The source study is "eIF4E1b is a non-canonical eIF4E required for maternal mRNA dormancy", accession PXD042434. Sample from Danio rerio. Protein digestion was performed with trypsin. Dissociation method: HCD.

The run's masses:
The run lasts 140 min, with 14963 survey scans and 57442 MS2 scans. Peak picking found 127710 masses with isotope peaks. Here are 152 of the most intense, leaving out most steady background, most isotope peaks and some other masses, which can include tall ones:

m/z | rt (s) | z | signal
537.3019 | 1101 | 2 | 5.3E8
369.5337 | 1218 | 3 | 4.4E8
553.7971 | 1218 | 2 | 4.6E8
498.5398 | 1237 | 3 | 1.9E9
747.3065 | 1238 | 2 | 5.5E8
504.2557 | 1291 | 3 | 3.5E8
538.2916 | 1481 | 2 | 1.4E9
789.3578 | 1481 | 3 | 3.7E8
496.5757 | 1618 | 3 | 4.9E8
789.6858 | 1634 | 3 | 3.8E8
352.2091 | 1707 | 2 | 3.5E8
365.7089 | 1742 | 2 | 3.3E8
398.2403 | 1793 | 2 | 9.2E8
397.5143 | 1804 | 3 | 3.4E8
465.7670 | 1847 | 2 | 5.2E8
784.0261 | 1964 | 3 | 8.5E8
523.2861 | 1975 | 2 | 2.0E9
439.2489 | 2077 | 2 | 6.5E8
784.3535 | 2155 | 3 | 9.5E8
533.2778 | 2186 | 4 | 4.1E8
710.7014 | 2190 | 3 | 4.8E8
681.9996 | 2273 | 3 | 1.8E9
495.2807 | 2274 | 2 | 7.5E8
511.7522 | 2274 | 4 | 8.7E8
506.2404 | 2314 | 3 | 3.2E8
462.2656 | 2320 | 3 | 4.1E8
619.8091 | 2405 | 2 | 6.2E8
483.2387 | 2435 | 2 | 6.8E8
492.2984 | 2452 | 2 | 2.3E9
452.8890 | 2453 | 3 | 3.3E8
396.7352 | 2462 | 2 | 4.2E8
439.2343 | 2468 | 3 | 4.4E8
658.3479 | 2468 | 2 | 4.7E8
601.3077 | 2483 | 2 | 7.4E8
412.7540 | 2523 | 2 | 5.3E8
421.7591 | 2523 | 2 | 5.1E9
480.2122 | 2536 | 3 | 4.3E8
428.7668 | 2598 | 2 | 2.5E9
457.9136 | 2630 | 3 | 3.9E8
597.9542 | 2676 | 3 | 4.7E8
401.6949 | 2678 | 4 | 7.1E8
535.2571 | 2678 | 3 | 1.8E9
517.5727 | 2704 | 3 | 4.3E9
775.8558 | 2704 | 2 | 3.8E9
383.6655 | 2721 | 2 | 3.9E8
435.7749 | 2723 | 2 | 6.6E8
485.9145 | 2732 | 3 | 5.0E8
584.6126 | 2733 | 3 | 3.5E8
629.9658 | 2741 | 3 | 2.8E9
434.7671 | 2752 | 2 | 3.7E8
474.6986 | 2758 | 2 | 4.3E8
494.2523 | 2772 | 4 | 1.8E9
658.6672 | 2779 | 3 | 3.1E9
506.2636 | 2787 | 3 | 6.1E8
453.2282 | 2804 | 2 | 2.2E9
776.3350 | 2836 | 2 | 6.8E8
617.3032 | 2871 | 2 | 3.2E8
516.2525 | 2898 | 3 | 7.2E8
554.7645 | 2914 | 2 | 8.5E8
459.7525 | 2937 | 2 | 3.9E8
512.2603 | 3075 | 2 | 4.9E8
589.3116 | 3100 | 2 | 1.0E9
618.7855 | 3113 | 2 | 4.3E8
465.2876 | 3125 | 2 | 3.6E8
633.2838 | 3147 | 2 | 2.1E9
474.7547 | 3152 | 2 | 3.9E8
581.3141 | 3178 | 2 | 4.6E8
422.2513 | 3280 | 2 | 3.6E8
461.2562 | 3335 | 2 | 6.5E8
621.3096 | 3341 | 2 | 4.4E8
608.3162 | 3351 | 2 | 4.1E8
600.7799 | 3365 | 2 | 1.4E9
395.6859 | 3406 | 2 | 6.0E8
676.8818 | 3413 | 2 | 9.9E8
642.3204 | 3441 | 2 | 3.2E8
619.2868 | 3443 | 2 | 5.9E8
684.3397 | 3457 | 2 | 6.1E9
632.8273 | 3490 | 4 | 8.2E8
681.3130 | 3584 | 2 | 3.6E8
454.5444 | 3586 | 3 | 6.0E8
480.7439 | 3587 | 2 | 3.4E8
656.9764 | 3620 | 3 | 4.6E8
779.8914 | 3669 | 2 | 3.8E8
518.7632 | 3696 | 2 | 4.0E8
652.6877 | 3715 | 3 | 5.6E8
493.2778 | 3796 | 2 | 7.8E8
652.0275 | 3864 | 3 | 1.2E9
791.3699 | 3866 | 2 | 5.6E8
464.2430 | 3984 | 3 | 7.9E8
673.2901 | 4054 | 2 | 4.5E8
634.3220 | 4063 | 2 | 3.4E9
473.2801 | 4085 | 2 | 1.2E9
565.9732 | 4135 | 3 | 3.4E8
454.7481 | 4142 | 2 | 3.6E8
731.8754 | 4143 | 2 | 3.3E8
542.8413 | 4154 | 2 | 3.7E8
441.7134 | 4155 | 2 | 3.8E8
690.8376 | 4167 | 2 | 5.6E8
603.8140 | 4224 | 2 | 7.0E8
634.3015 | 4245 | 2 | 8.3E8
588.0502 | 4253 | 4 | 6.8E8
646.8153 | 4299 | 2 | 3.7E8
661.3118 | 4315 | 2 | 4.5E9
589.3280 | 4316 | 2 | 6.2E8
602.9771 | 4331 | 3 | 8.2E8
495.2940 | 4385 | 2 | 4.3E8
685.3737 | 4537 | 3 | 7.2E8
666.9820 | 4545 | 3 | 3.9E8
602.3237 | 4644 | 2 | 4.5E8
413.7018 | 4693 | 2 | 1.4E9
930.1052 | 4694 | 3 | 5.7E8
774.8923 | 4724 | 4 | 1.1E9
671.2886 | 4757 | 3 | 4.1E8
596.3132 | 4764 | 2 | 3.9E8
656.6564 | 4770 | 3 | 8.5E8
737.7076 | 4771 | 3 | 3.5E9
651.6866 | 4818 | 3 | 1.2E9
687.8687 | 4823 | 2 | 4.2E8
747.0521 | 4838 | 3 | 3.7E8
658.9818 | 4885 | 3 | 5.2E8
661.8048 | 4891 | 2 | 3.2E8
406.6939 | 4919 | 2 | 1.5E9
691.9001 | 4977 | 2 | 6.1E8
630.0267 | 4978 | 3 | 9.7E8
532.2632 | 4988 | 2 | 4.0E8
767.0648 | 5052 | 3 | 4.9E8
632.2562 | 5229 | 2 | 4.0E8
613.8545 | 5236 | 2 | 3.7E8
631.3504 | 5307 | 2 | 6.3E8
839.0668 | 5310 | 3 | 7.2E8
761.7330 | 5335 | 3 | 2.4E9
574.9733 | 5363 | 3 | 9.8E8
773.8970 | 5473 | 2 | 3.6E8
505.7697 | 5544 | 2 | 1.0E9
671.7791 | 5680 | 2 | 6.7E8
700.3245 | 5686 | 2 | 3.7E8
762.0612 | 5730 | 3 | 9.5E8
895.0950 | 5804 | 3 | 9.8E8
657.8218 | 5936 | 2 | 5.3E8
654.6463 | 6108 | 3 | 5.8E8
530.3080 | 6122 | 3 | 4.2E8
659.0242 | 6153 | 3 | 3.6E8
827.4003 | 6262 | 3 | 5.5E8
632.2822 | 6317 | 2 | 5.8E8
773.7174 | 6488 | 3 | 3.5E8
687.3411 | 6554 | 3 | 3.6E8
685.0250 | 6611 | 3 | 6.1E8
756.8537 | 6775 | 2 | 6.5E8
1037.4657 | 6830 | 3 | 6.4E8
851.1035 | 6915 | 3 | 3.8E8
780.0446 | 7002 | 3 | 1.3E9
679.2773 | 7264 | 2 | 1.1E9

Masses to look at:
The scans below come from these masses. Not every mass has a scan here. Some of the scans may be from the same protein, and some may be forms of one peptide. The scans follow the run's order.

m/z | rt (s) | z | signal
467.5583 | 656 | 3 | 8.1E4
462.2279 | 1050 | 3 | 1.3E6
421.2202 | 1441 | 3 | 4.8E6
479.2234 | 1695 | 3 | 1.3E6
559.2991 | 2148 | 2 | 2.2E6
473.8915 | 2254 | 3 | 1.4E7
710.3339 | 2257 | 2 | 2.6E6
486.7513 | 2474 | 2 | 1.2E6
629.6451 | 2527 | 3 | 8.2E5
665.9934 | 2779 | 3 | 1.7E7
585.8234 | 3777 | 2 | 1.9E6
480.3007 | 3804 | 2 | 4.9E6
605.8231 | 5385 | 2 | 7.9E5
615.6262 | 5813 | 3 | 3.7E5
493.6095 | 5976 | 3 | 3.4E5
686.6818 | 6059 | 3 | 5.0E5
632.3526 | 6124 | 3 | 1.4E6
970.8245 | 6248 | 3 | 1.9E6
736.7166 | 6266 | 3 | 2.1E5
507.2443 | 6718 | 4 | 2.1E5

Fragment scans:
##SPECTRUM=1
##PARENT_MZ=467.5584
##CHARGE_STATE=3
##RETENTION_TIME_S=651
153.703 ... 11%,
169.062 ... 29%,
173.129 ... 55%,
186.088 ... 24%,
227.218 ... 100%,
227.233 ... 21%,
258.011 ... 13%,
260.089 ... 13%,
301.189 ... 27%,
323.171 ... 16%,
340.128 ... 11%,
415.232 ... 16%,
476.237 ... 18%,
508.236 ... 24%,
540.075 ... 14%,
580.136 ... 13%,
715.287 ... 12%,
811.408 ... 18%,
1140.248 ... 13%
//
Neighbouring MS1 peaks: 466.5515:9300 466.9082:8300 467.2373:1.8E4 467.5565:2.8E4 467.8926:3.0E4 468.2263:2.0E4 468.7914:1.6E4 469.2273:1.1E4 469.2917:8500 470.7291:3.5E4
Peaks accounted for: 301.19: y3; 415.23: y4; 811.41: y8; 508.24: y10^2+; 186.09: b2; 476.24: y10-64^2+; 169.06: b2-17
Candidates, best first:
#1 GQTVGM(ox)GTTHNPGK, 90%

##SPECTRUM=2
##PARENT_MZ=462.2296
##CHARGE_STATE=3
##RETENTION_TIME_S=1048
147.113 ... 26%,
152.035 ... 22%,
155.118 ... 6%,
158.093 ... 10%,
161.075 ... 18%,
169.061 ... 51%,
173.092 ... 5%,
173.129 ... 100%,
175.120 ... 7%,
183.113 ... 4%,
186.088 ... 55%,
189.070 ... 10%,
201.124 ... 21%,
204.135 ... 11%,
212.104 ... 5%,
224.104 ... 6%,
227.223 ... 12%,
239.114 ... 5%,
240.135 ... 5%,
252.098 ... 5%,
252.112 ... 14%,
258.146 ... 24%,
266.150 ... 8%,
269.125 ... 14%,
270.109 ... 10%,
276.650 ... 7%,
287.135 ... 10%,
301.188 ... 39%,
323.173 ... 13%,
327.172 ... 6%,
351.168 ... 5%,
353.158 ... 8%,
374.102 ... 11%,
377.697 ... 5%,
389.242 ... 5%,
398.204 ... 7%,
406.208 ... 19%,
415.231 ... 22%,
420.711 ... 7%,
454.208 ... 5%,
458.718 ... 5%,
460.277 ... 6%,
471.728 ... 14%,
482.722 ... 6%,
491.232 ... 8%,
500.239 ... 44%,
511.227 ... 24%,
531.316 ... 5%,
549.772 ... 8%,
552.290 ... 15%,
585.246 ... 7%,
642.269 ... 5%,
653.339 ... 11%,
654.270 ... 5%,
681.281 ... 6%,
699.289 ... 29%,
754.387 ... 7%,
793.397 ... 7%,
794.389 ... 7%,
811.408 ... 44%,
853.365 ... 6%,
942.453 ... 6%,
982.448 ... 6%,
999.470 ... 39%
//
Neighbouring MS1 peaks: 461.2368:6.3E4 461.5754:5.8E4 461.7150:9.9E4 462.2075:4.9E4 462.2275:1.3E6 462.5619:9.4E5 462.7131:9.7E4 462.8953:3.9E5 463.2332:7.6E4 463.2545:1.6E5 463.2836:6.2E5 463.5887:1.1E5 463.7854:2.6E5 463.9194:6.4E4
Relative to scan 1, the neutral mass is about 15.99 Da lighter. Shared peaks include that scan's b2, y3, y4 and y8. Shifted by that mass, divided by the ion's charge: that scan's y10^2+ to 500.24.
Peaks accounted for: 147.11: y1; 204.14: y2; 301.19: y3; 415.23: y4; 552.29: y5; 276.65: y5^2+; 653.34: y6; 327.17: y6^2+; 754.39: y7; 377.70: y7^2+; 811.41: y8; 406.21: y8^2+; 942.45: y9; 471.73: y9^2+; 999.47: y10; 500.24: y10^2+; 549.77: y11^2+; 186.09: b2; 287.14: b3; 398.20: y4-17; 793.40: y8-18; 794.39: y8-17; 982.45: y10-17; 491.23: y10-18^2+; 169.06: b2-17; 269.13: b3-18; 270.11: b3-17; 158.09: a2; 161.08: int GM-28; 173.13: int TV-28; 183.11: int TV-18; 189.07: int GM; 201.12: int TV; 212.10: int NP; 239.11: int TH; 240.14: int TVG-18; 252.11: int HN; 258.15: int TVG; 353.16: int THN; 454.21: int TTHN
Candidates, best first:
#1 GQTVGMGTTHNPGK, 90%

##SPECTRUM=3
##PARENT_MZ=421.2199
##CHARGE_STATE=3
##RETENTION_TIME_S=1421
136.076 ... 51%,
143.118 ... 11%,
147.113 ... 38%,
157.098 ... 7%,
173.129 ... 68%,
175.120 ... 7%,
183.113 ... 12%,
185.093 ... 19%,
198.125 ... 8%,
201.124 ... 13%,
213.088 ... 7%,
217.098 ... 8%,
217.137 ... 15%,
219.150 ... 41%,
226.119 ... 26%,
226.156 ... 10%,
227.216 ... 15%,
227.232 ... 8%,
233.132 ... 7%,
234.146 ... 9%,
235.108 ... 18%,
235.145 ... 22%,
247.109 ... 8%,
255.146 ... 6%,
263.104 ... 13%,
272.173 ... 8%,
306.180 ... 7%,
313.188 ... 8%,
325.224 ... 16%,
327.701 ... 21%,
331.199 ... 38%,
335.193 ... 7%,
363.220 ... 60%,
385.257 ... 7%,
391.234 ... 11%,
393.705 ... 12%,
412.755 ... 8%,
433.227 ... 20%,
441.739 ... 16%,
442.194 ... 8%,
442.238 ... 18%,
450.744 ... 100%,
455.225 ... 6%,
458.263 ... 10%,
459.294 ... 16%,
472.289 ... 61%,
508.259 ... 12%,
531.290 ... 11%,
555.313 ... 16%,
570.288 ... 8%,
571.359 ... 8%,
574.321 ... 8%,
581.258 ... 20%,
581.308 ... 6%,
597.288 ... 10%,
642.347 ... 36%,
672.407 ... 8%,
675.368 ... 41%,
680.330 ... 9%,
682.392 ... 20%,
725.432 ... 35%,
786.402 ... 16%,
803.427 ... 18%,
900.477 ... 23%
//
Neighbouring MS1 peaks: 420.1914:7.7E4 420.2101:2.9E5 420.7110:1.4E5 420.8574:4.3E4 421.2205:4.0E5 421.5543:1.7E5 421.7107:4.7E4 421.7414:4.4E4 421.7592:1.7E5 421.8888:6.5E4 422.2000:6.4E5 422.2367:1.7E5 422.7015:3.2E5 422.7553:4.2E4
Peaks accounted for: 147.11: y1; 234.15: y2; 331.20: y3; 459.29: y4; 574.32: y5; 675.37: y6; 803.43: y7; 900.48: y8; 450.74: y8^2+; 508.26: y9^2+; 313.19: y3-18; 157.10: y3-18^2+; 786.40: y7-17; 393.71: y7-17^2+; 441.74: y8-18^2+; 219.15: a2; 442.19: int DPQT; 570.29: int PQTDK; 442.24: y8-18^2+ isotope
Candidates, best first:
#1 VFDPQTDKPSK, 99%

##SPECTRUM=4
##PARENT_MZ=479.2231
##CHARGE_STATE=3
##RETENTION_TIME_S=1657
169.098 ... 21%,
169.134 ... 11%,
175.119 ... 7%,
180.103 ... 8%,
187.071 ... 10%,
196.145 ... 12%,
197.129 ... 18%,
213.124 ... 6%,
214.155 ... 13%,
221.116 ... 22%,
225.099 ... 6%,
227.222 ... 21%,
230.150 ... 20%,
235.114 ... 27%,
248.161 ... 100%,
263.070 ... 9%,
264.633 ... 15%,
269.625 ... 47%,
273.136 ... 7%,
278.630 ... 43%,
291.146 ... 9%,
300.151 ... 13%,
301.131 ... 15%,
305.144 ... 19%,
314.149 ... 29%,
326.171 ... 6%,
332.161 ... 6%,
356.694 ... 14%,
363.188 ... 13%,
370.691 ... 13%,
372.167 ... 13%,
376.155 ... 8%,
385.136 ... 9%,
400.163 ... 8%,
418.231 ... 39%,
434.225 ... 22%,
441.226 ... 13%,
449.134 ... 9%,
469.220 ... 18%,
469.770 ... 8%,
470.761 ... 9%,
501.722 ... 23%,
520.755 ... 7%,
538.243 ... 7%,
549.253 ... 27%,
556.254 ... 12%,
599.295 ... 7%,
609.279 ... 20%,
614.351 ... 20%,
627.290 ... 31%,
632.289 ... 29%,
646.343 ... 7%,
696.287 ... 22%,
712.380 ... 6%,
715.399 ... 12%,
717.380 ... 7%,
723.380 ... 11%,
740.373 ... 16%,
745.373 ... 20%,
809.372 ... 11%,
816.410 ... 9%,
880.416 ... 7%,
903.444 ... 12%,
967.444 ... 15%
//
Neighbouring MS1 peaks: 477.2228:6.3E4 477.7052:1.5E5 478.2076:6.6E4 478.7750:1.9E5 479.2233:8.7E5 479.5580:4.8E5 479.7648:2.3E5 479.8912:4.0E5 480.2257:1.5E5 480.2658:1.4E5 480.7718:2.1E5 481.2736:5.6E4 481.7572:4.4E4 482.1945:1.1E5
Peaks accounted for: 248.16: y2; 363.19: y3; 434.23: y4; 549.25: y5; 696.29: y6; 809.37: y7; 880.42: y8; 967.44: y9; 169.10: b2; 332.16: b3; 469.22: b4; 235.11: b4^2+; 556.25: b5; 278.63: b5^2+; 627.29: b6; 314.15: b6^2+; 740.37: b7; 370.69: b7^2+; 501.72: b9^2+; 230.15: y2-18; 632.29: y6-64; 745.37: y7-64; 816.41: y8-64; 903.44: y9-64; 538.24: b5-18; 269.63: b5-18^2+; 609.28: b6-18; 305.14: b6-18^2+; 441.23: a4; 599.30: a6; 712.38: a7; 187.07: int DA; 225.10: int HS; 263.07: int M(ox)D; 273.14: int YH-28; 301.13: int YH; 372.17: int AYH; 376.16: int LM(ox)D; 449.13: int M(ox)DAD
Candidates, best first:
#1 PAYHSALM(ox)DADTK, 99%

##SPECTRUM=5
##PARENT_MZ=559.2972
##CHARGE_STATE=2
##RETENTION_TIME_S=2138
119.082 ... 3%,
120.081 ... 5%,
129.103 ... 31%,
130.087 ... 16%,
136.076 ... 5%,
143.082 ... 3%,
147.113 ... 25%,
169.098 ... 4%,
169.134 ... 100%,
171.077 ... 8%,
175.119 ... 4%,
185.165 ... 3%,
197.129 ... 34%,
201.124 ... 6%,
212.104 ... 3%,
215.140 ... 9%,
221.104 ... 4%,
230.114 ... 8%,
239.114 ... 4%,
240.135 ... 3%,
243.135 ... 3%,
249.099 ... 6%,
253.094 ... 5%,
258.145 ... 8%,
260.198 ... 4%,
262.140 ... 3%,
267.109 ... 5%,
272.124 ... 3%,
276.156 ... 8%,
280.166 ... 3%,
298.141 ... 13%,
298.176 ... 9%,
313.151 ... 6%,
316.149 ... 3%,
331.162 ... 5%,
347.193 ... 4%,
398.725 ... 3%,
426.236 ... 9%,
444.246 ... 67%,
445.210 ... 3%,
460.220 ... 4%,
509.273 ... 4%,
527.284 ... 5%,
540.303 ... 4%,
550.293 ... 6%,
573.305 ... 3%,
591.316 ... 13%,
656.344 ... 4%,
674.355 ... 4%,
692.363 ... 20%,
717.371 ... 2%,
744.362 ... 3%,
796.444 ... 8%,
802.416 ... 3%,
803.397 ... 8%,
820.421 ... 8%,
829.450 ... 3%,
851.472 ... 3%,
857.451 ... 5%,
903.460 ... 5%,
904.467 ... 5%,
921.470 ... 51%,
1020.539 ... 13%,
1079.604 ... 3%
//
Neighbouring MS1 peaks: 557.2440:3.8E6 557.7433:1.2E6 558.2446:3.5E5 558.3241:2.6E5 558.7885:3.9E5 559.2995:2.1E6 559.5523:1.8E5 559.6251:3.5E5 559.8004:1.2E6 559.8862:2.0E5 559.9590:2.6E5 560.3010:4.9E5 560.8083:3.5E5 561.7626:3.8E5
Peaks accounted for: 147.11: y1; 276.16: y2; 347.19: y3; 444.25: y4; 591.32: y5; 692.36: y6; 820.42: y7; 921.47: y8; 1020.54: y9; 197.13: b2; 298.18: b3; 426.24: b4; 527.28: b5; 674.36: b6; 129.10: y1-18; 130.09: y1-17; 258.15: y2-18; 573.31: y5-18; 802.42: y7-18; 803.40: y7-17; 903.46: y8-18; 280.17: b3-18; 509.27: b5-18; 656.34: b6-18; 169.13: a2; 550.29: p-18^2+; 169.10: int PA; 201.12: int VT; 212.10: int TQ-18; 230.11: int TQ; 298.14: int PAE; 313.15: int TQT-18; 331.16: int TQT; 445.21: int FPAE; 120.08: imm. F; 904.47: y8-18 isotope
Candidates, best first:
#1 PVTQTFPAEK, 99%

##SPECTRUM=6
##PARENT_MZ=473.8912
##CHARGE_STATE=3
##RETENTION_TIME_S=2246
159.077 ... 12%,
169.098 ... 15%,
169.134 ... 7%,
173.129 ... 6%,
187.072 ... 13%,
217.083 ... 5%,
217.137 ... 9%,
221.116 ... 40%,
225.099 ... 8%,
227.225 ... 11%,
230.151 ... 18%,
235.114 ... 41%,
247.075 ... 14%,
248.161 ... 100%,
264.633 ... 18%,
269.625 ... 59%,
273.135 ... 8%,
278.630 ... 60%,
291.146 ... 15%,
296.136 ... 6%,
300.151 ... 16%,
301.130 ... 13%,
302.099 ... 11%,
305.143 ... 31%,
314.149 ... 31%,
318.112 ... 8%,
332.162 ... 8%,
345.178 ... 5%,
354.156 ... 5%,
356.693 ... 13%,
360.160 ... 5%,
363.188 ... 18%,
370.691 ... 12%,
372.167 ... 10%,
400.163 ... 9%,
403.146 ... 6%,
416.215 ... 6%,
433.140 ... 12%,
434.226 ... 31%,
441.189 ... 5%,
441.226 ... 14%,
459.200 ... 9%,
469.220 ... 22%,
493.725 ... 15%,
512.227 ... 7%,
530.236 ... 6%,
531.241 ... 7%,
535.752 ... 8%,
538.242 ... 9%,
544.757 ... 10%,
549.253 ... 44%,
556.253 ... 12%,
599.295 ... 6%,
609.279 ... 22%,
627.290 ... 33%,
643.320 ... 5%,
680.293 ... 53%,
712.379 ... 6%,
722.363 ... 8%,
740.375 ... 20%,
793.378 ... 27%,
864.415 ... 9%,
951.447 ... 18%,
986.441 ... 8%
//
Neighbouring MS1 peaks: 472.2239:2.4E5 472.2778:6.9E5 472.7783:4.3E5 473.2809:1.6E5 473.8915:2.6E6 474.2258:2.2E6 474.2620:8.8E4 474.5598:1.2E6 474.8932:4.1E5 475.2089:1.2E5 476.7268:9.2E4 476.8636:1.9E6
Compared with scan 4, the neutral mass is about 16.00 Da lighter. Recurring here: scan 4's b6, b6^2+, b7, b7^2+, y2, y3, y4 and y5. Shifted by that mass, divided by the ion's charge: scan 4's b9^2+ to 493.73, y6 to 680.29, y7 to 793.38, y8 to 864.42, y9 to 951.45.
Peaks accounted for: 248.16: y2; 363.19: y3; 434.23: y4; 549.25: y5; 680.29: y6; 793.38: y7; 864.42: y8; 951.45: y9; 544.76: y10^2+; 169.10: b2; 332.16: b3; 469.22: b4; 235.11: b4^2+; 556.25: b5; 278.63: b5^2+; 627.29: b6; 314.15: b6^2+; 740.38: b7; 370.69: b7^2+; 986.44: b9; 493.73: b9^2+; 230.15: y2-18; 345.18: y3-18; 416.22: y4-18; 531.24: y5-18; 535.75: y10-18^2+; 538.24: b5-18; 269.63: b5-18^2+; 609.28: b6-18; 305.14: b6-18^2+; 722.36: b7-18; 441.23: a4; 599.30: a6; 712.38: a7; 159.08: int SA; 187.07: int DA; 217.08: int DT; 225.10: int HS; 247.08: int MD; 273.14: int YH-28; 296.14: int HSA; 301.13: int YH; 302.10: int DAD; 318.11: int MDA; 360.16: int LMD; 372.17: int AYH; 403.15: int DADT; 433.14: int MDAD; 459.20: int AYHS
Candidates, best first:
#1 PAYHSALMDADTK, 99%

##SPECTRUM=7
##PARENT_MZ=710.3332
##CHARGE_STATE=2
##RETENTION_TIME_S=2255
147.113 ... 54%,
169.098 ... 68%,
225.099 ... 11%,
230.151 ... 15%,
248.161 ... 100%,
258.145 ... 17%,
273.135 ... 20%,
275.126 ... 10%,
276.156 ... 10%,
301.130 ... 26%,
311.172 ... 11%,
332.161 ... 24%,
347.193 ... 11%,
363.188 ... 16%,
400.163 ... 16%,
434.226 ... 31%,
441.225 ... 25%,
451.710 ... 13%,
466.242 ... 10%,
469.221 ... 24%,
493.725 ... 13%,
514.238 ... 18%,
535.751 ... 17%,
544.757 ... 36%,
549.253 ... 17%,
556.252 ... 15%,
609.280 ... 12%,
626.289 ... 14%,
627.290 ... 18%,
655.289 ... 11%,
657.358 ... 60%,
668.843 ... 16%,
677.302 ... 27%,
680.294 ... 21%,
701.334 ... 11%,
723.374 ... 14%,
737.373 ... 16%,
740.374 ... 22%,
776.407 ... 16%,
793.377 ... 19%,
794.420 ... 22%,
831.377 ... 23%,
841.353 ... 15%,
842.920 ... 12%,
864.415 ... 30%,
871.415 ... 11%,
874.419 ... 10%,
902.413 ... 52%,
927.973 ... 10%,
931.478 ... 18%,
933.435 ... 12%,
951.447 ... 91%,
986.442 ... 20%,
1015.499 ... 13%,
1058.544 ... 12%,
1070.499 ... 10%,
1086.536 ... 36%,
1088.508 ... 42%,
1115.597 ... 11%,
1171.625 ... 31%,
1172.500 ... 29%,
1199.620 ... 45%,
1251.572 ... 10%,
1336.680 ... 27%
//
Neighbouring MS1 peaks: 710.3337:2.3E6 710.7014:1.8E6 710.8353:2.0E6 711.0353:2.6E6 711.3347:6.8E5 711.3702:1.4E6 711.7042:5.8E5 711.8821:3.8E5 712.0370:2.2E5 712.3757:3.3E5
Same neutral mass as scan 6, at another charge and at about the same time. The peaks in common include scan 6's y3, y4, y5, y6, y7, y8, y9 and y10^2+.
Peaks accounted for: 147.11: y1; 248.16: y2; 363.19: y3; 434.23: y4; 549.25: y5; 680.29: y6; 793.38: y7; 864.42: y8; 951.45: y9; 1088.51: y10; 544.76: y10^2+; 1251.57: y11; 626.29: y11^2+; 169.10: b2; 332.16: b3; 469.22: b4; 556.25: b5; 627.29: b6; 740.37: b7; 871.42: b8; 986.44: b9; 493.73: b9^2+; 1172.50: b11; 230.15: y2-18; 933.44: y9-18; 1070.50: y10-18; 535.75: y10-18^2+; 609.28: b6-18; 441.23: a4; 701.33: p-18^2+; 225.10: int HS; 273.14: int YH-28; 301.13: int YH
Candidates, best first:
#1 PAYHSALMDADTK, 99%
Looks chimeric with: RDQNYPGAIAIHHPNVAEK, 3+, precursor 710.70. Ions: 276.16: y2; 347.19: y3; 514.24: b4; 657.36: y6; 677.30: b5; 794.42: y7; 831.38: b7; 902.41: b8; 931.48: y8; 1015.50: b9; 1086.54: b10; 1115.60: y10; 1199.62: b11; 1336.68: b12

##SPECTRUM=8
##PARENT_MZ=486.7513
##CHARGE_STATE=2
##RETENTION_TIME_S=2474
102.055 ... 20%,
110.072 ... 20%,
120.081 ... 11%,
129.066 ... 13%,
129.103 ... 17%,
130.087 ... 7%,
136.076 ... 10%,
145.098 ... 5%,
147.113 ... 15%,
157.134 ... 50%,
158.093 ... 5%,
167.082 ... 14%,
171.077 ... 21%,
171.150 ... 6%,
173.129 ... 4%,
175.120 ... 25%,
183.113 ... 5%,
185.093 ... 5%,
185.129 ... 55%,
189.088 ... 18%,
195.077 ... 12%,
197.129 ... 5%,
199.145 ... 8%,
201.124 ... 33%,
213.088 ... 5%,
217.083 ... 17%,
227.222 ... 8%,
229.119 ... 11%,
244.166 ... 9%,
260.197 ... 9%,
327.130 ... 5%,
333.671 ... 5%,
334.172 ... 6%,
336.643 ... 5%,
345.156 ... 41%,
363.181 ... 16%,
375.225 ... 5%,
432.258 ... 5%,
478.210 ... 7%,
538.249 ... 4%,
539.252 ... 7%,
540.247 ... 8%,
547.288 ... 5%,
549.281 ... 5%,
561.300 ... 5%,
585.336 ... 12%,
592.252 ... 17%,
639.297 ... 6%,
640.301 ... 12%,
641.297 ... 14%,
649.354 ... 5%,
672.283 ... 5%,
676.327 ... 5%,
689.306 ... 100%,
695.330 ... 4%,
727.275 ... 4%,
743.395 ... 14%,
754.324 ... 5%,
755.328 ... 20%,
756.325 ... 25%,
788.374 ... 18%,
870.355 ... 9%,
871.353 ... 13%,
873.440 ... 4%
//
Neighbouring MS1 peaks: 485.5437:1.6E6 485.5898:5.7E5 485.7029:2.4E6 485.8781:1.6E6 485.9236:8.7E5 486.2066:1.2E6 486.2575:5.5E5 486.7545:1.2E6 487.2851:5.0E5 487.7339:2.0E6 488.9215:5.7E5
Peaks accounted for: 175.12: y1; 363.18: y3; 478.21: y4; 592.25: y5; 689.31: y6; 345.16: y6^2+; 788.37: y7; 185.13: b2; 158.09: y1-17; 672.28: y6-17; 336.64: y6-17^2+; 157.13: a2; 327.13: int PND
Candidates, best first:
#1 AIVPNDMGR, 99%

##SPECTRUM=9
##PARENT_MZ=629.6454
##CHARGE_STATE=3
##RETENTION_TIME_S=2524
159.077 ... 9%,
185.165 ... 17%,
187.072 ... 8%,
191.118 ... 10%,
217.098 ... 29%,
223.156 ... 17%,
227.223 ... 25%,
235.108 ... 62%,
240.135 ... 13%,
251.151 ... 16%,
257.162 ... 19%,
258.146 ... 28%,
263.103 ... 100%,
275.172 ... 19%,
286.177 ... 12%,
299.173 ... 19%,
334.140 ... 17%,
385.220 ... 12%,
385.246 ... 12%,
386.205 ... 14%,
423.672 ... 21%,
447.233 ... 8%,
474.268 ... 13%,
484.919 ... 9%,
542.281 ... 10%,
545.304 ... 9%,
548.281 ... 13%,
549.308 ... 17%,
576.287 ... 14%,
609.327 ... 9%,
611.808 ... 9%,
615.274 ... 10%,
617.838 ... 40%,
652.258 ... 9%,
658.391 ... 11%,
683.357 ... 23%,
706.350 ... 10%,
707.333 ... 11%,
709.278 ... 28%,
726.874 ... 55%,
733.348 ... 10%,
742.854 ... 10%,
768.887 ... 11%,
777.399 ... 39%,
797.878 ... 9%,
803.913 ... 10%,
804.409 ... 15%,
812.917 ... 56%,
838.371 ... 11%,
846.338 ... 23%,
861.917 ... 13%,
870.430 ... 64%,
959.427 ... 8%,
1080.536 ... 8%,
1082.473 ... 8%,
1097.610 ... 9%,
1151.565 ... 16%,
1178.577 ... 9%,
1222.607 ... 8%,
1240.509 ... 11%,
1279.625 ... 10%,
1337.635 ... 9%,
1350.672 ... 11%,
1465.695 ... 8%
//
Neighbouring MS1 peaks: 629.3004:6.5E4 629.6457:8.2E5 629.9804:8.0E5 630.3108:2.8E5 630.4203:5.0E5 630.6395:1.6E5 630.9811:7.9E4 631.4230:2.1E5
Peaks accounted for: 275.17: y2; 474.27: y4; 545.30: y5; 658.39: y6; 1097.61: y10; 549.31: y10^2+; 617.84: y11^2+; 683.36: y12^2+; 726.87: y13^2+; 777.40: y14^2+; 812.92: y15^2+; 542.28: y15^3+; 870.43: y16^2+; 263.10: b2; 334.14: b3; 615.27: b11^2+; 707.33: b13^2+; 742.85: b14^2+; 257.16: y2-18; 258.15: y2-17; 385.22: y3-18; 386.21: y3-17; 609.33: y11-17^2+; 768.89: y14-17^2+; 803.91: y15-18^2+; 804.41: y15-17^2+; 797.88: b15-18^2+; 235.11: a2; 159.08: int DA-28; 187.07: int DA
Candidates, best first:
#1 FDATSMHARPDIAAQQK, 99%

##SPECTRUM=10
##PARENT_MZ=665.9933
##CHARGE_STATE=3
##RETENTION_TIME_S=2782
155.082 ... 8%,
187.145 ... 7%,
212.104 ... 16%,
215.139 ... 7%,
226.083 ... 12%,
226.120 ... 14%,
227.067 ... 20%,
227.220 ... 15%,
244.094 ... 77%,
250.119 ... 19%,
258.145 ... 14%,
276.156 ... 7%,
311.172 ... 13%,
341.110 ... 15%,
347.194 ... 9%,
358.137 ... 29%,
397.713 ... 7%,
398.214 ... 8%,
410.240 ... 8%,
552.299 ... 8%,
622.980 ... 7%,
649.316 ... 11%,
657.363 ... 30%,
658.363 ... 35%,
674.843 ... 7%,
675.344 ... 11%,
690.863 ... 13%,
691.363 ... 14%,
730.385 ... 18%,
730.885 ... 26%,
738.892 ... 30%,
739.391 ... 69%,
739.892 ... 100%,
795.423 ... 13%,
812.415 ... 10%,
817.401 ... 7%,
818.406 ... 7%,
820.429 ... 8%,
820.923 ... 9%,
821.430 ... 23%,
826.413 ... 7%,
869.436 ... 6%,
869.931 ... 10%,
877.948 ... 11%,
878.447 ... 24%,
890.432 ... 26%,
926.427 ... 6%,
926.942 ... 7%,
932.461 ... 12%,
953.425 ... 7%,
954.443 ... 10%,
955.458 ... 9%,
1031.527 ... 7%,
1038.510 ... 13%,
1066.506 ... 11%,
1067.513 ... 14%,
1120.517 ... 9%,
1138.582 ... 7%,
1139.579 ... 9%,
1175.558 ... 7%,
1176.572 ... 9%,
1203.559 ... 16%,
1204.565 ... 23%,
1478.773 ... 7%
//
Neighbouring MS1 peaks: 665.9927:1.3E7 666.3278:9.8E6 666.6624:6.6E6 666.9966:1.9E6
Peaks accounted for: -
Candidates, best first: no peptide assigned

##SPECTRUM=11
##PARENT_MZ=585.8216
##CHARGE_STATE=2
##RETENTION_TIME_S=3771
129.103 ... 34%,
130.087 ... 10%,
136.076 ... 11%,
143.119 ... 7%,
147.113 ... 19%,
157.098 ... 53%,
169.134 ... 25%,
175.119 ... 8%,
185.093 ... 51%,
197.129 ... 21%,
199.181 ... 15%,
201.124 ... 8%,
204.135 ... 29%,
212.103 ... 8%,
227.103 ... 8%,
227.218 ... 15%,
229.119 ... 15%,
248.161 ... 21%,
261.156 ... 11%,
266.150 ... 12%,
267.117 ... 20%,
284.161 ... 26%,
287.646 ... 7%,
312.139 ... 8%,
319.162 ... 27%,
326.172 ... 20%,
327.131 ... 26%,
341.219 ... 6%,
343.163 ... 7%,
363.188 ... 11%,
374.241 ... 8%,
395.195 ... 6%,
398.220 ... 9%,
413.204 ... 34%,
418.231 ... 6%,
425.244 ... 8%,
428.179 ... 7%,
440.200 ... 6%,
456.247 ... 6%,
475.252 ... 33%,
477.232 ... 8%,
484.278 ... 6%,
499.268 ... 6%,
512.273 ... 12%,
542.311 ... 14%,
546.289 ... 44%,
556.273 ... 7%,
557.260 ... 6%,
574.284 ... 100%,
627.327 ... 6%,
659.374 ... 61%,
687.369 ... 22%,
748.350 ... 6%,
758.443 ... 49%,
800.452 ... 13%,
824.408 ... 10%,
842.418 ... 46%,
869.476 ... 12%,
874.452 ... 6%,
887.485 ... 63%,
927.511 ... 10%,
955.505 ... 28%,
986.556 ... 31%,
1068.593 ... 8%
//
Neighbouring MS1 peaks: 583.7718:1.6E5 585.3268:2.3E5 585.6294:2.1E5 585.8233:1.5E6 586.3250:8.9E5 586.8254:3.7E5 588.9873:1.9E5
Peaks accounted for: 147.11: y1; 204.14: y2; 319.16: y3; 418.23: y4; 475.25: y5; 546.29: y6; 659.37: y7; 758.44: y8; 887.49: y9; 986.56: y10; 542.31: y11^2+; 185.09: b2; 284.16: b3; 413.20: b4; 512.27: b5; 129.10: y1-18; 130.09: y1-17; 869.48: y9-18; 266.15: b3-18; 395.20: b4-18; 157.10: a2; 484.28: a5; 169.13: int PV-28; 197.13: int PV; 201.12: int VE-28; 229.12: int VE; 326.17: int PVE; 341.22: int VLAG; 343.16: int AGVD; 425.24: int PVEV
Candidates, best first:
#1 SPVEVLAGVDGK, 99%
Looks chimeric with: LFHTQTGGILLPNDTK, 3+, precursor 585.65. Ions: 248.16: y2; 363.19: y3; 398.22: b3; 477.23: y4; 499.27: b4; 574.28: y5; 627.33: b5; 687.37: y6; 800.45: y7; 842.42: b8; 955.51: b9; 1068.59: b10

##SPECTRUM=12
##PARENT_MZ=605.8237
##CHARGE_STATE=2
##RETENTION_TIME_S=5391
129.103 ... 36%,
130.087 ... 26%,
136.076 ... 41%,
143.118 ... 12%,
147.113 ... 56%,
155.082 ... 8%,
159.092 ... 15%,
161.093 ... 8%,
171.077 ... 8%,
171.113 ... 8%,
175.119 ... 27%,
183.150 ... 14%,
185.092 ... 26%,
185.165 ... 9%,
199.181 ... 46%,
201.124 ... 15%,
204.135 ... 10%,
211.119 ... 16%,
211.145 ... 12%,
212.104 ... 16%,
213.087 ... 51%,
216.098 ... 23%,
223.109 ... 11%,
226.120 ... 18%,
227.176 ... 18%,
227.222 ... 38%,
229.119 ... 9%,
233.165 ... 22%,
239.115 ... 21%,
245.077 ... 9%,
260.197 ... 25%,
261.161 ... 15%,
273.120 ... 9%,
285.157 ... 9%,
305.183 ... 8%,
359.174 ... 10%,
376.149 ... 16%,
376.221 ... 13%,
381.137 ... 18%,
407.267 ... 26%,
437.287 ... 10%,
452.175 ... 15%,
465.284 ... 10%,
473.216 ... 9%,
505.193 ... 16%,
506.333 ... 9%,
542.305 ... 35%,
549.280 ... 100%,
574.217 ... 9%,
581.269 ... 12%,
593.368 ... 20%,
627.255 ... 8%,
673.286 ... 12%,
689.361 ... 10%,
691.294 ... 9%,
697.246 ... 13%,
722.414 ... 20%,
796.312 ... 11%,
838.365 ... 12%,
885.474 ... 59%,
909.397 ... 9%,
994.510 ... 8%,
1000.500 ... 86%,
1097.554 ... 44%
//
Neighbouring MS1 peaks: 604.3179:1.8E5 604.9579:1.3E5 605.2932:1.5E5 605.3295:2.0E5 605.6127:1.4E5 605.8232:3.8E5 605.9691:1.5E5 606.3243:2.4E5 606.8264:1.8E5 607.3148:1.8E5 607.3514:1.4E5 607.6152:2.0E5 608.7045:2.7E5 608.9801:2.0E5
Peaks accounted for: 147.11: y1; 260.20: y2; 407.27: y3; 506.33: y4; 593.37: y5; 722.41: y6; 885.47: y7; 1000.50: y8; 1097.55: y9; 549.28: y9^2+; 211.15: b2; 129.10: y1-18; 130.09: y1-17; 183.15: a2; 185.09: int PD-28; 213.09: int PD; 233.17: int FL-28; 261.16: int FL; 376.15: int PDY; 505.19: int PDYE; 691.29: int PDYESV; 136.08: imm. Y
Candidates, best first:
#1 IPDYESVFLK, 99%

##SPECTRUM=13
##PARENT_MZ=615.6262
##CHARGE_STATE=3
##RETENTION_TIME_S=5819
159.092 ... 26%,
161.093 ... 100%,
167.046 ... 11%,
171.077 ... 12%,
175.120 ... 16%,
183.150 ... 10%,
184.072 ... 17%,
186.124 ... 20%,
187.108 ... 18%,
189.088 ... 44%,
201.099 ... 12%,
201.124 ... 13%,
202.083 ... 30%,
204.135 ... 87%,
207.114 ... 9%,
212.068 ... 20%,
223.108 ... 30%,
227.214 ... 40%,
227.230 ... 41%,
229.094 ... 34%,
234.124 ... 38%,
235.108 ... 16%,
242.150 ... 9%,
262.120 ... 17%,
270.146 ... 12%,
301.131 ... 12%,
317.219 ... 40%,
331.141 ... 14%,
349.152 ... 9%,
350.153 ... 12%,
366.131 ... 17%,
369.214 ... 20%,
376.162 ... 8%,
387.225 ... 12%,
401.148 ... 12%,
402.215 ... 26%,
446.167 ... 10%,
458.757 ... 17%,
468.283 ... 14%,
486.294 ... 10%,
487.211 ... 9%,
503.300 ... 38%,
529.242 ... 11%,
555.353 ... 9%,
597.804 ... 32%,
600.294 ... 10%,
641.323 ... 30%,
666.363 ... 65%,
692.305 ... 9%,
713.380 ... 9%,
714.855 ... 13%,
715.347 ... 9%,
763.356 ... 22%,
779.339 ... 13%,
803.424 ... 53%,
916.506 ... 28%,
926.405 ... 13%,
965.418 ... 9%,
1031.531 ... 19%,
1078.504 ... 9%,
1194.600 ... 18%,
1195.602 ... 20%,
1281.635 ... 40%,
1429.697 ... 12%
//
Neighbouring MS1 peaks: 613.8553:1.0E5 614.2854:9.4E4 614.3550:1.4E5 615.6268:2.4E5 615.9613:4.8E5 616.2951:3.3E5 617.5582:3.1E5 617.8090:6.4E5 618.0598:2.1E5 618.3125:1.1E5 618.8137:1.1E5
Peaks accounted for: 204.14: y2; 317.22: y3; 503.30: y4; 666.36: y5; 803.42: y6; 402.22: y6^2+; 916.51: y7; 458.76: y7^2+; 1031.53: y8; 1194.60: y9; 597.80: y9^2+; 1281.64: y10; 641.32: y10^2+; 714.86: y11^2+; 189.09: b2; 186.12: y2-18; 187.11: y2-17; 763.36: y12-17^2+; 171.08: b2-18; 161.09: a2; 184.07: int SN-18; 201.10: int NN-28; 202.08: int SN; 207.11: int FS-28; 229.09: int NN; 234.12: int NF-28; 235.11: int FS; 262.12: int NF; 301.13: int HY; 331.14: int NFS-18; 349.15: int NFS; 350.15: int YW; 366.13: int SYD; 376.16: int NNF; 487.21: int HYW; 529.24: int YDIH; 600.29: int IHYW; 159.09: imm. W; 1195.60: y9 isotope
Candidates, best first:
#1 TSNNFSYDIHYWLGK, 99%

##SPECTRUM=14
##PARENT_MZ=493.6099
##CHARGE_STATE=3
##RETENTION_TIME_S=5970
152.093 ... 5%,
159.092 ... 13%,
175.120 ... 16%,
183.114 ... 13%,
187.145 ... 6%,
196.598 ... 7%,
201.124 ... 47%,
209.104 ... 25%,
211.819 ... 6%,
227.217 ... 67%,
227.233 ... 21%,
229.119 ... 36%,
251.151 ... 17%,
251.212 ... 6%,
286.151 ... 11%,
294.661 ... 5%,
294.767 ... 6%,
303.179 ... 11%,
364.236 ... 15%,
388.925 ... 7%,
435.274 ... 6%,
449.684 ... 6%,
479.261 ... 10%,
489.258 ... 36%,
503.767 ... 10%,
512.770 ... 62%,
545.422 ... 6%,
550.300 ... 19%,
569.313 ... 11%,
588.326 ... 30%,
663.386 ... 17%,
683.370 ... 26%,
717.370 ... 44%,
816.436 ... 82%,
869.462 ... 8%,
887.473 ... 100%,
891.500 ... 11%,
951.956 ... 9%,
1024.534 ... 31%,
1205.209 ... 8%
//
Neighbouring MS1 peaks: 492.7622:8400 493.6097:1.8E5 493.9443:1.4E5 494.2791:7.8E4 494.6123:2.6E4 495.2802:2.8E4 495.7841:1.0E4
Peaks accounted for: 175.12: y1; 303.18: y2; 152.09: y2^2+; 489.26: y3; 588.33: y4; 717.37: y5; 816.44: y6; 887.47: y7; 1024.53: y8; 512.77: y8^2+; 569.31: y9^2+; 683.37: y11^2+; 229.12: b2; 663.39: b6; 891.50: b8; 286.15: y2-17; 869.46: y7-18; 503.77: y8-18^2+; 201.12: a2; 209.10: int HA; 251.15: int LH; 364.24: int ILH; 435.27: int ILHA; 479.26: int DILH; 159.09: imm. W
Candidates, best first:
#1 LDILHAVEVWQR, 99%

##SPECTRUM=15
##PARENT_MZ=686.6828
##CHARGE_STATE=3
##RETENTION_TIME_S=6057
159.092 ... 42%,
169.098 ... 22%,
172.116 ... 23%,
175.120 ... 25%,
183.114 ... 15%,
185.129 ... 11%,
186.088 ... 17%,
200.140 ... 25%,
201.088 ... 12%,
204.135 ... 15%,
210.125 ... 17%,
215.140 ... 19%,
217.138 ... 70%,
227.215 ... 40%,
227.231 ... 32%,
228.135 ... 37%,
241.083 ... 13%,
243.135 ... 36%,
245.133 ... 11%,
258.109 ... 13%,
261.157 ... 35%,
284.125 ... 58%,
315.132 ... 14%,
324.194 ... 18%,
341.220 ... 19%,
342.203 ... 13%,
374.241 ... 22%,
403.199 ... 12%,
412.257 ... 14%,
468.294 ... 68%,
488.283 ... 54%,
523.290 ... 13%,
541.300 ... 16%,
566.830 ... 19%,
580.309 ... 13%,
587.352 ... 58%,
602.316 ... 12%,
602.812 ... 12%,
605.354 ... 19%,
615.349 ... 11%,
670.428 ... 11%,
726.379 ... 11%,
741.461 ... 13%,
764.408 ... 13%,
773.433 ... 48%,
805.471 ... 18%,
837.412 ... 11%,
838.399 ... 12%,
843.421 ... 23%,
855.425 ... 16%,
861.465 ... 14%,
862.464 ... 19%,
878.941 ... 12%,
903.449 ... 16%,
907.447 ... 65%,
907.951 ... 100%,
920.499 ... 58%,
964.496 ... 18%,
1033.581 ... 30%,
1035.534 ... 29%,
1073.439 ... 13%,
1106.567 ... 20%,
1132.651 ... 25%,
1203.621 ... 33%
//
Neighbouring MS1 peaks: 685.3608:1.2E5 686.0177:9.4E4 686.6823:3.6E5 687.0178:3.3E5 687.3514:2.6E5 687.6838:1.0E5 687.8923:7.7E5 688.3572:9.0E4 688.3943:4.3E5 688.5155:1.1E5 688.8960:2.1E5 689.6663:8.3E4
Peaks accounted for: 204.14: y2; 261.16: y3; 374.24: y4; 488.28: y5; 587.35: y6; 773.43: y7; 920.50: y8; 1035.53: y9; 1106.57: y10; 1203.62: y11; 602.32: y11^2+; 228.14: b2; 341.22: b3; 412.26: b4; 541.30: b5; 726.38: b7; 855.43: b8; 907.45: y17-17^2+; 210.13: b2-18; 324.19: b3-17; 523.29: b5-18; 580.31: b6-18; 837.41: b8-18; 838.40: b8-17; 200.14: a2; 169.10: int PA; 185.13: int IA; 186.09: int GQ; 201.09: int AE; 258.11: int QE; 284.13: int PAD; 315.13: int EGQ; 159.09: imm. W; 602.81: y11^2+ isotope; 907.95: y17-17^2+ isotope
Candidates, best first:
#1 QVIAEGQEPADFWVNLGGK, 99%

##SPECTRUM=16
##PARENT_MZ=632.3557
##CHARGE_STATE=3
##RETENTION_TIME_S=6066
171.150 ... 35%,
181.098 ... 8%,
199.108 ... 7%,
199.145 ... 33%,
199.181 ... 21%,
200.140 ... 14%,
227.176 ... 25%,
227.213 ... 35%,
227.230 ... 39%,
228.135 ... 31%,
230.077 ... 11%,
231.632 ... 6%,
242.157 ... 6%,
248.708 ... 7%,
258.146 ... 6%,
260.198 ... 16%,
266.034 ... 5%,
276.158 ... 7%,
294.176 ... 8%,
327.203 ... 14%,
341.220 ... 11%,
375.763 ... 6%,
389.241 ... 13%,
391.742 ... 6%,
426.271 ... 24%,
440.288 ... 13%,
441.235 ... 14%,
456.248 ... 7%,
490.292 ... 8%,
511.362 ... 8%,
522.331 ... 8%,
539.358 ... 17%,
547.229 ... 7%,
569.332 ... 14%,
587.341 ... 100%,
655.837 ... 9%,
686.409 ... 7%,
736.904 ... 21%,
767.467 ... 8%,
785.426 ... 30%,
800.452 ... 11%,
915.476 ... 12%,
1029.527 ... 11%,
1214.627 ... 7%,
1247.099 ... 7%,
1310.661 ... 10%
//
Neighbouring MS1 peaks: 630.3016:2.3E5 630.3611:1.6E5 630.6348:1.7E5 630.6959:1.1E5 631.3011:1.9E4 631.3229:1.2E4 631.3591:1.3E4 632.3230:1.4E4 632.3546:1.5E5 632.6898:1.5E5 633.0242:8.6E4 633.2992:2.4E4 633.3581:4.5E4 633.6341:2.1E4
Peaks accounted for: 276.16: y2; 389.24: y3; 490.29: y4; 587.34: y5; 294.18: y5^2+; 686.41: y6; 800.45: y7; 915.48: y8; 1029.53: y9; 199.15: b2; 426.27: b4; 539.36: b5; 767.47: b7; 258.15: y2-18; 569.33: y5-18; 522.33: b5-17; 171.15: a2; 511.36: a5; 181.10: int PT-18; 199.11: int PT; 199.18: int IL-28; 200.14: int IN-28; 227.18: int IL; 228.14: int IN; 230.08: int ND; 327.20: int VIN; 341.22: int INI; 440.29: int VINI; 441.24: int PTLE; 456.25: int NILD
Candidates, best first:
#1 VVINILDVNDNVPTLEK, 99%

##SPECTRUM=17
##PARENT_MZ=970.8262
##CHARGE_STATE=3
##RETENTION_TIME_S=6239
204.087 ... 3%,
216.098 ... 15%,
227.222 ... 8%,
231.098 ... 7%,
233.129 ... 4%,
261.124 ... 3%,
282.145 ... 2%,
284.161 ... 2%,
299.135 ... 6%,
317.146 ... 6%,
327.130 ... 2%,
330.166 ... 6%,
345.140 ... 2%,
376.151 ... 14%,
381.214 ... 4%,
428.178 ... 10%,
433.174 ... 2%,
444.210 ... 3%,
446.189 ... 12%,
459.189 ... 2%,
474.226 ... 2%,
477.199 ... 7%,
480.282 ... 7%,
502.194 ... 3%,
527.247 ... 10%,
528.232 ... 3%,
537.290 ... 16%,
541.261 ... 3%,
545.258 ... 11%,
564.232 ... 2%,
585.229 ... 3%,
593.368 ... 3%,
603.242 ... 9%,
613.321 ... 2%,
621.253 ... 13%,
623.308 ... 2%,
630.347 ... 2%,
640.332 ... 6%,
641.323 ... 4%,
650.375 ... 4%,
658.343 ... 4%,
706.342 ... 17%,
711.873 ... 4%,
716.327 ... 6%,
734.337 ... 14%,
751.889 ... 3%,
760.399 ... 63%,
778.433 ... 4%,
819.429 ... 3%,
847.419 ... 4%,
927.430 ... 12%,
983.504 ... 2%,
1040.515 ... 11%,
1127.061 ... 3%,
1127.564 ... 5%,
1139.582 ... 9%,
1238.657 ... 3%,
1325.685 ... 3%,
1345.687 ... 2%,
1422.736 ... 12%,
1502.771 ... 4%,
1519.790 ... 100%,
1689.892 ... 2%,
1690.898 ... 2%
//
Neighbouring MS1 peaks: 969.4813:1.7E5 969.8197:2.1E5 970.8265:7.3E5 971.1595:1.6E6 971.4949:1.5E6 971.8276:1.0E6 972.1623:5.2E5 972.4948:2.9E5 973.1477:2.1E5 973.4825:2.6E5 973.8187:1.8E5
Peaks accounted for: 537.29: y4; 650.38: y5; 778.43: y6; 927.43: y7; 1040.52: y8; 1139.58: y9; 1238.66: y10; 1325.69: y11; 1422.74: y12; 711.87: y12^2+; 1519.79: y13; 760.40: y13^2+; 1689.89: y15; 1127.06: y20^2+; 216.10: b2; 317.15: b3; 446.19: b4; 545.26: b5; 658.34: b6; 1502.77: y13-17; 751.89: y13-17^2+; 299.14: b3-18; 428.18: b4-18; 527.25: b5-18; 528.23: b5-17; 640.33: b6-18; 630.35: a6; 231.10: int TE; 233.13: int PY-28; 261.12: int PY; 282.15: int PPS; 284.16: int PSV; 327.13: int NTE-18; 330.17: int TEV; 345.14: int NTE; 376.15: int PYD; 381.21: int PPSV; 444.21: int NTEV; 477.20: int PYDT; 480.28: int PPSVV; 564.23: int PYDTS; 593.37: int PPSVVI; 621.25: int PYDTSG; 1127.56: y20^2+ isotope; 1690.90: y15 isotope
Candidates, best first:
#1 TNTEVLPYDTSGIPPSVVIC[+45.9877]QLPQHR, 40%

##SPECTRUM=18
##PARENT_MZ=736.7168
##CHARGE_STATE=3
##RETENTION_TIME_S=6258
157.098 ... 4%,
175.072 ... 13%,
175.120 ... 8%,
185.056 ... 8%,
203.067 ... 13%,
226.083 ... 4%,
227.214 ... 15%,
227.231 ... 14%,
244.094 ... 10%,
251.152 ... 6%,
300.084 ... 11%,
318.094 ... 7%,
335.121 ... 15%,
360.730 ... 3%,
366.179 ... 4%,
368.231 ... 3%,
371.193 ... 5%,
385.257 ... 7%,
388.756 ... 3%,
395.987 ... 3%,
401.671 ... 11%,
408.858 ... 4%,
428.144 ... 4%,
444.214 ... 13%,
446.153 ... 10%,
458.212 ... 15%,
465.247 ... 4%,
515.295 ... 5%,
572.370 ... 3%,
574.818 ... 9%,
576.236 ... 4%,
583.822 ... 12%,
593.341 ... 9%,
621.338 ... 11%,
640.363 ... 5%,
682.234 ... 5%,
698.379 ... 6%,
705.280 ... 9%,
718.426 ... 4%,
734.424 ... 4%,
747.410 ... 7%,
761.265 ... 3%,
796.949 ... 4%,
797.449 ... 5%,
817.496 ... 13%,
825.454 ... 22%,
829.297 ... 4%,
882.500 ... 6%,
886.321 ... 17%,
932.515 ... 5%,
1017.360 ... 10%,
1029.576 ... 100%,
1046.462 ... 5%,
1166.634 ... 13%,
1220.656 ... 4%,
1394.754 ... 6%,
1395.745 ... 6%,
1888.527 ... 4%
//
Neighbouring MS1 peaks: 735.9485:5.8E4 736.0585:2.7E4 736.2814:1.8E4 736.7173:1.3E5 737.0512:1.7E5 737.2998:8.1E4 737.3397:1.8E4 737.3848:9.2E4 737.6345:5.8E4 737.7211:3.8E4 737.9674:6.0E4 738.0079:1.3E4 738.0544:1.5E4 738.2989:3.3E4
Peaks accounted for: 175.12: y1; 385.26: y3; 718.43: y6; 817.50: y7; 932.52: y8; 1029.58: y9; 515.30: y9^2+; 1166.63: y10; 583.82: y10^2+; 640.36: y11^2+; 1394.75: y12; 747.41: y13^2+; 796.95: y14^2+; 825.45: y15^2+; 698.38: y19^3+; 203.07: b2; 318.09: b3; 446.15: b4; 368.23: y3-17; 574.82: y10-18^2+; 185.06: b2-18; 300.08: b3-18; 428.14: b4-18; 175.07: a2; 157.10: int GV; 244.09: int DQ; 251.15: int LH; 366.18: int DLH; 371.19: int GVVD; 444.21: int SDQL; 465.25: int VDLH; 797.45: y14^2+ isotope
Candidates, best first:
#1 DSDQLGVVDLHPDVFSVPIR, 99%

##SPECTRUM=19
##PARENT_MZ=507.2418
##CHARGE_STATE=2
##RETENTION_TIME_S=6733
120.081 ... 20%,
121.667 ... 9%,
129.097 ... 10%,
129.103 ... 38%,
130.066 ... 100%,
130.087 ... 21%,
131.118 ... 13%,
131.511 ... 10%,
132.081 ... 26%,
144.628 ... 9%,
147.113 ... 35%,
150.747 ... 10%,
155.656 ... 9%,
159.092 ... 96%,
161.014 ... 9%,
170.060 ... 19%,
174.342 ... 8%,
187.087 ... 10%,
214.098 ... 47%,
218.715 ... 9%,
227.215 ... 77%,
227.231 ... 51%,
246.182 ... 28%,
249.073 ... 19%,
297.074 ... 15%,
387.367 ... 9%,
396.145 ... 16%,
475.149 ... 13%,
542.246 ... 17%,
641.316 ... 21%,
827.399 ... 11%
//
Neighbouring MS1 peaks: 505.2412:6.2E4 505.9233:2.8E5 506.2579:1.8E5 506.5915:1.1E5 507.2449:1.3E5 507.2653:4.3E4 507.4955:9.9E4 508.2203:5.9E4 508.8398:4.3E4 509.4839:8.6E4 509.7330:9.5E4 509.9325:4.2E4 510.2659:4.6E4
Peaks accounted for: 147.11: y1; 246.18: y2; 542.25: y4; 641.32: y5; 827.40: y6; 129.10: y1-18; 130.09: y1-17; 396.15: int VC[+45.9877]F; 120.08: imm. F; 159.09: imm. W
Candidates, best first:
#1 WWVC[+45.9877]FVK, 90%

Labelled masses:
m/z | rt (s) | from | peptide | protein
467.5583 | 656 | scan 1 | GQTVGM(ox)GTTHNPGK | vil1
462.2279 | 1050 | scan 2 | GQTVGMGTTHNPGK | vil1
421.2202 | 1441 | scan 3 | VFDPQTDKPSK | arpc3
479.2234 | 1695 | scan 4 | PAYHSALM(ox)DADTK | arpc3
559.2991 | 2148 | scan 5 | PVTQTFPAEK | vil1
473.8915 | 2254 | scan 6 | PAYHSALMDADTK | arpc3
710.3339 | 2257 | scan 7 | PAYHSALMDADTK | arpc3
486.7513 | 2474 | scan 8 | AIVPNDMGR | fdxr
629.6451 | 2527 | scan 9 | FDATSMHARPDIAAQQK | vil1
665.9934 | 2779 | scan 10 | unknown | -
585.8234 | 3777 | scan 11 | SPVEVLAGVDGK | fdxr
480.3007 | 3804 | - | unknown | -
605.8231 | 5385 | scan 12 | IPDYESVFLK | dsg2l
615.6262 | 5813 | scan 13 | TSNNFSYDIHYWLGK | vil1
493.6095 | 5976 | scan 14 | LDILHAVEVWQR | mrpl4
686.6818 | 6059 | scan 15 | QVIAEGQEPADFWVNLGGK | vil1
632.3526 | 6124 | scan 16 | VVINILDVNDNVPTLEK | dsg2l
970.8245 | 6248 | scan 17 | TNTEVLPYDTSGIPPSVVIC[+45.9877]QLPQHR (only a guess) | -
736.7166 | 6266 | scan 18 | DSDQLGVVDLHPDVFSVPIR | mrpl4
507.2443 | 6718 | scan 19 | WWVC[+45.9877]FVK | arpc3

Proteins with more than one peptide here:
- Scans 1, 2, 5, 9, 13 and 15: 5 peptides of Villin-1 (vil1, F1QVU3). These scans cover residues 55-69, 355-368, 377-393, 585-603 and 769-778 of its 834 residues.
- Scans 3, 4, 6, 7 and 19: 3 peptides of Actin-related protein 2/3 complex subunit 3 (arpc3, Q6ZM62). These scans cover residues 2-14 and 148-165 of its 178 residues.
- Scans 8 and 11: 2 peptides of NADPH:adrenodoxin oxidoreductase, mitochondrial (fdxr, E7FB58). These scans cover residues 304-315 and 372-380 of its 486 residues.
- Scans 12 and 16: 2 peptides of Desmoglein-2-like protein (dsg2l, A0A8M2BIB6). These scans cover residues 281-297 and 475-484 of its 1063 residues.
- Scans 14 and 18: 2 peptides of Large ribosomal subunit protein uL4m (mrpl4, Q503X2). These scans cover residues 82-113 of its 302 residues.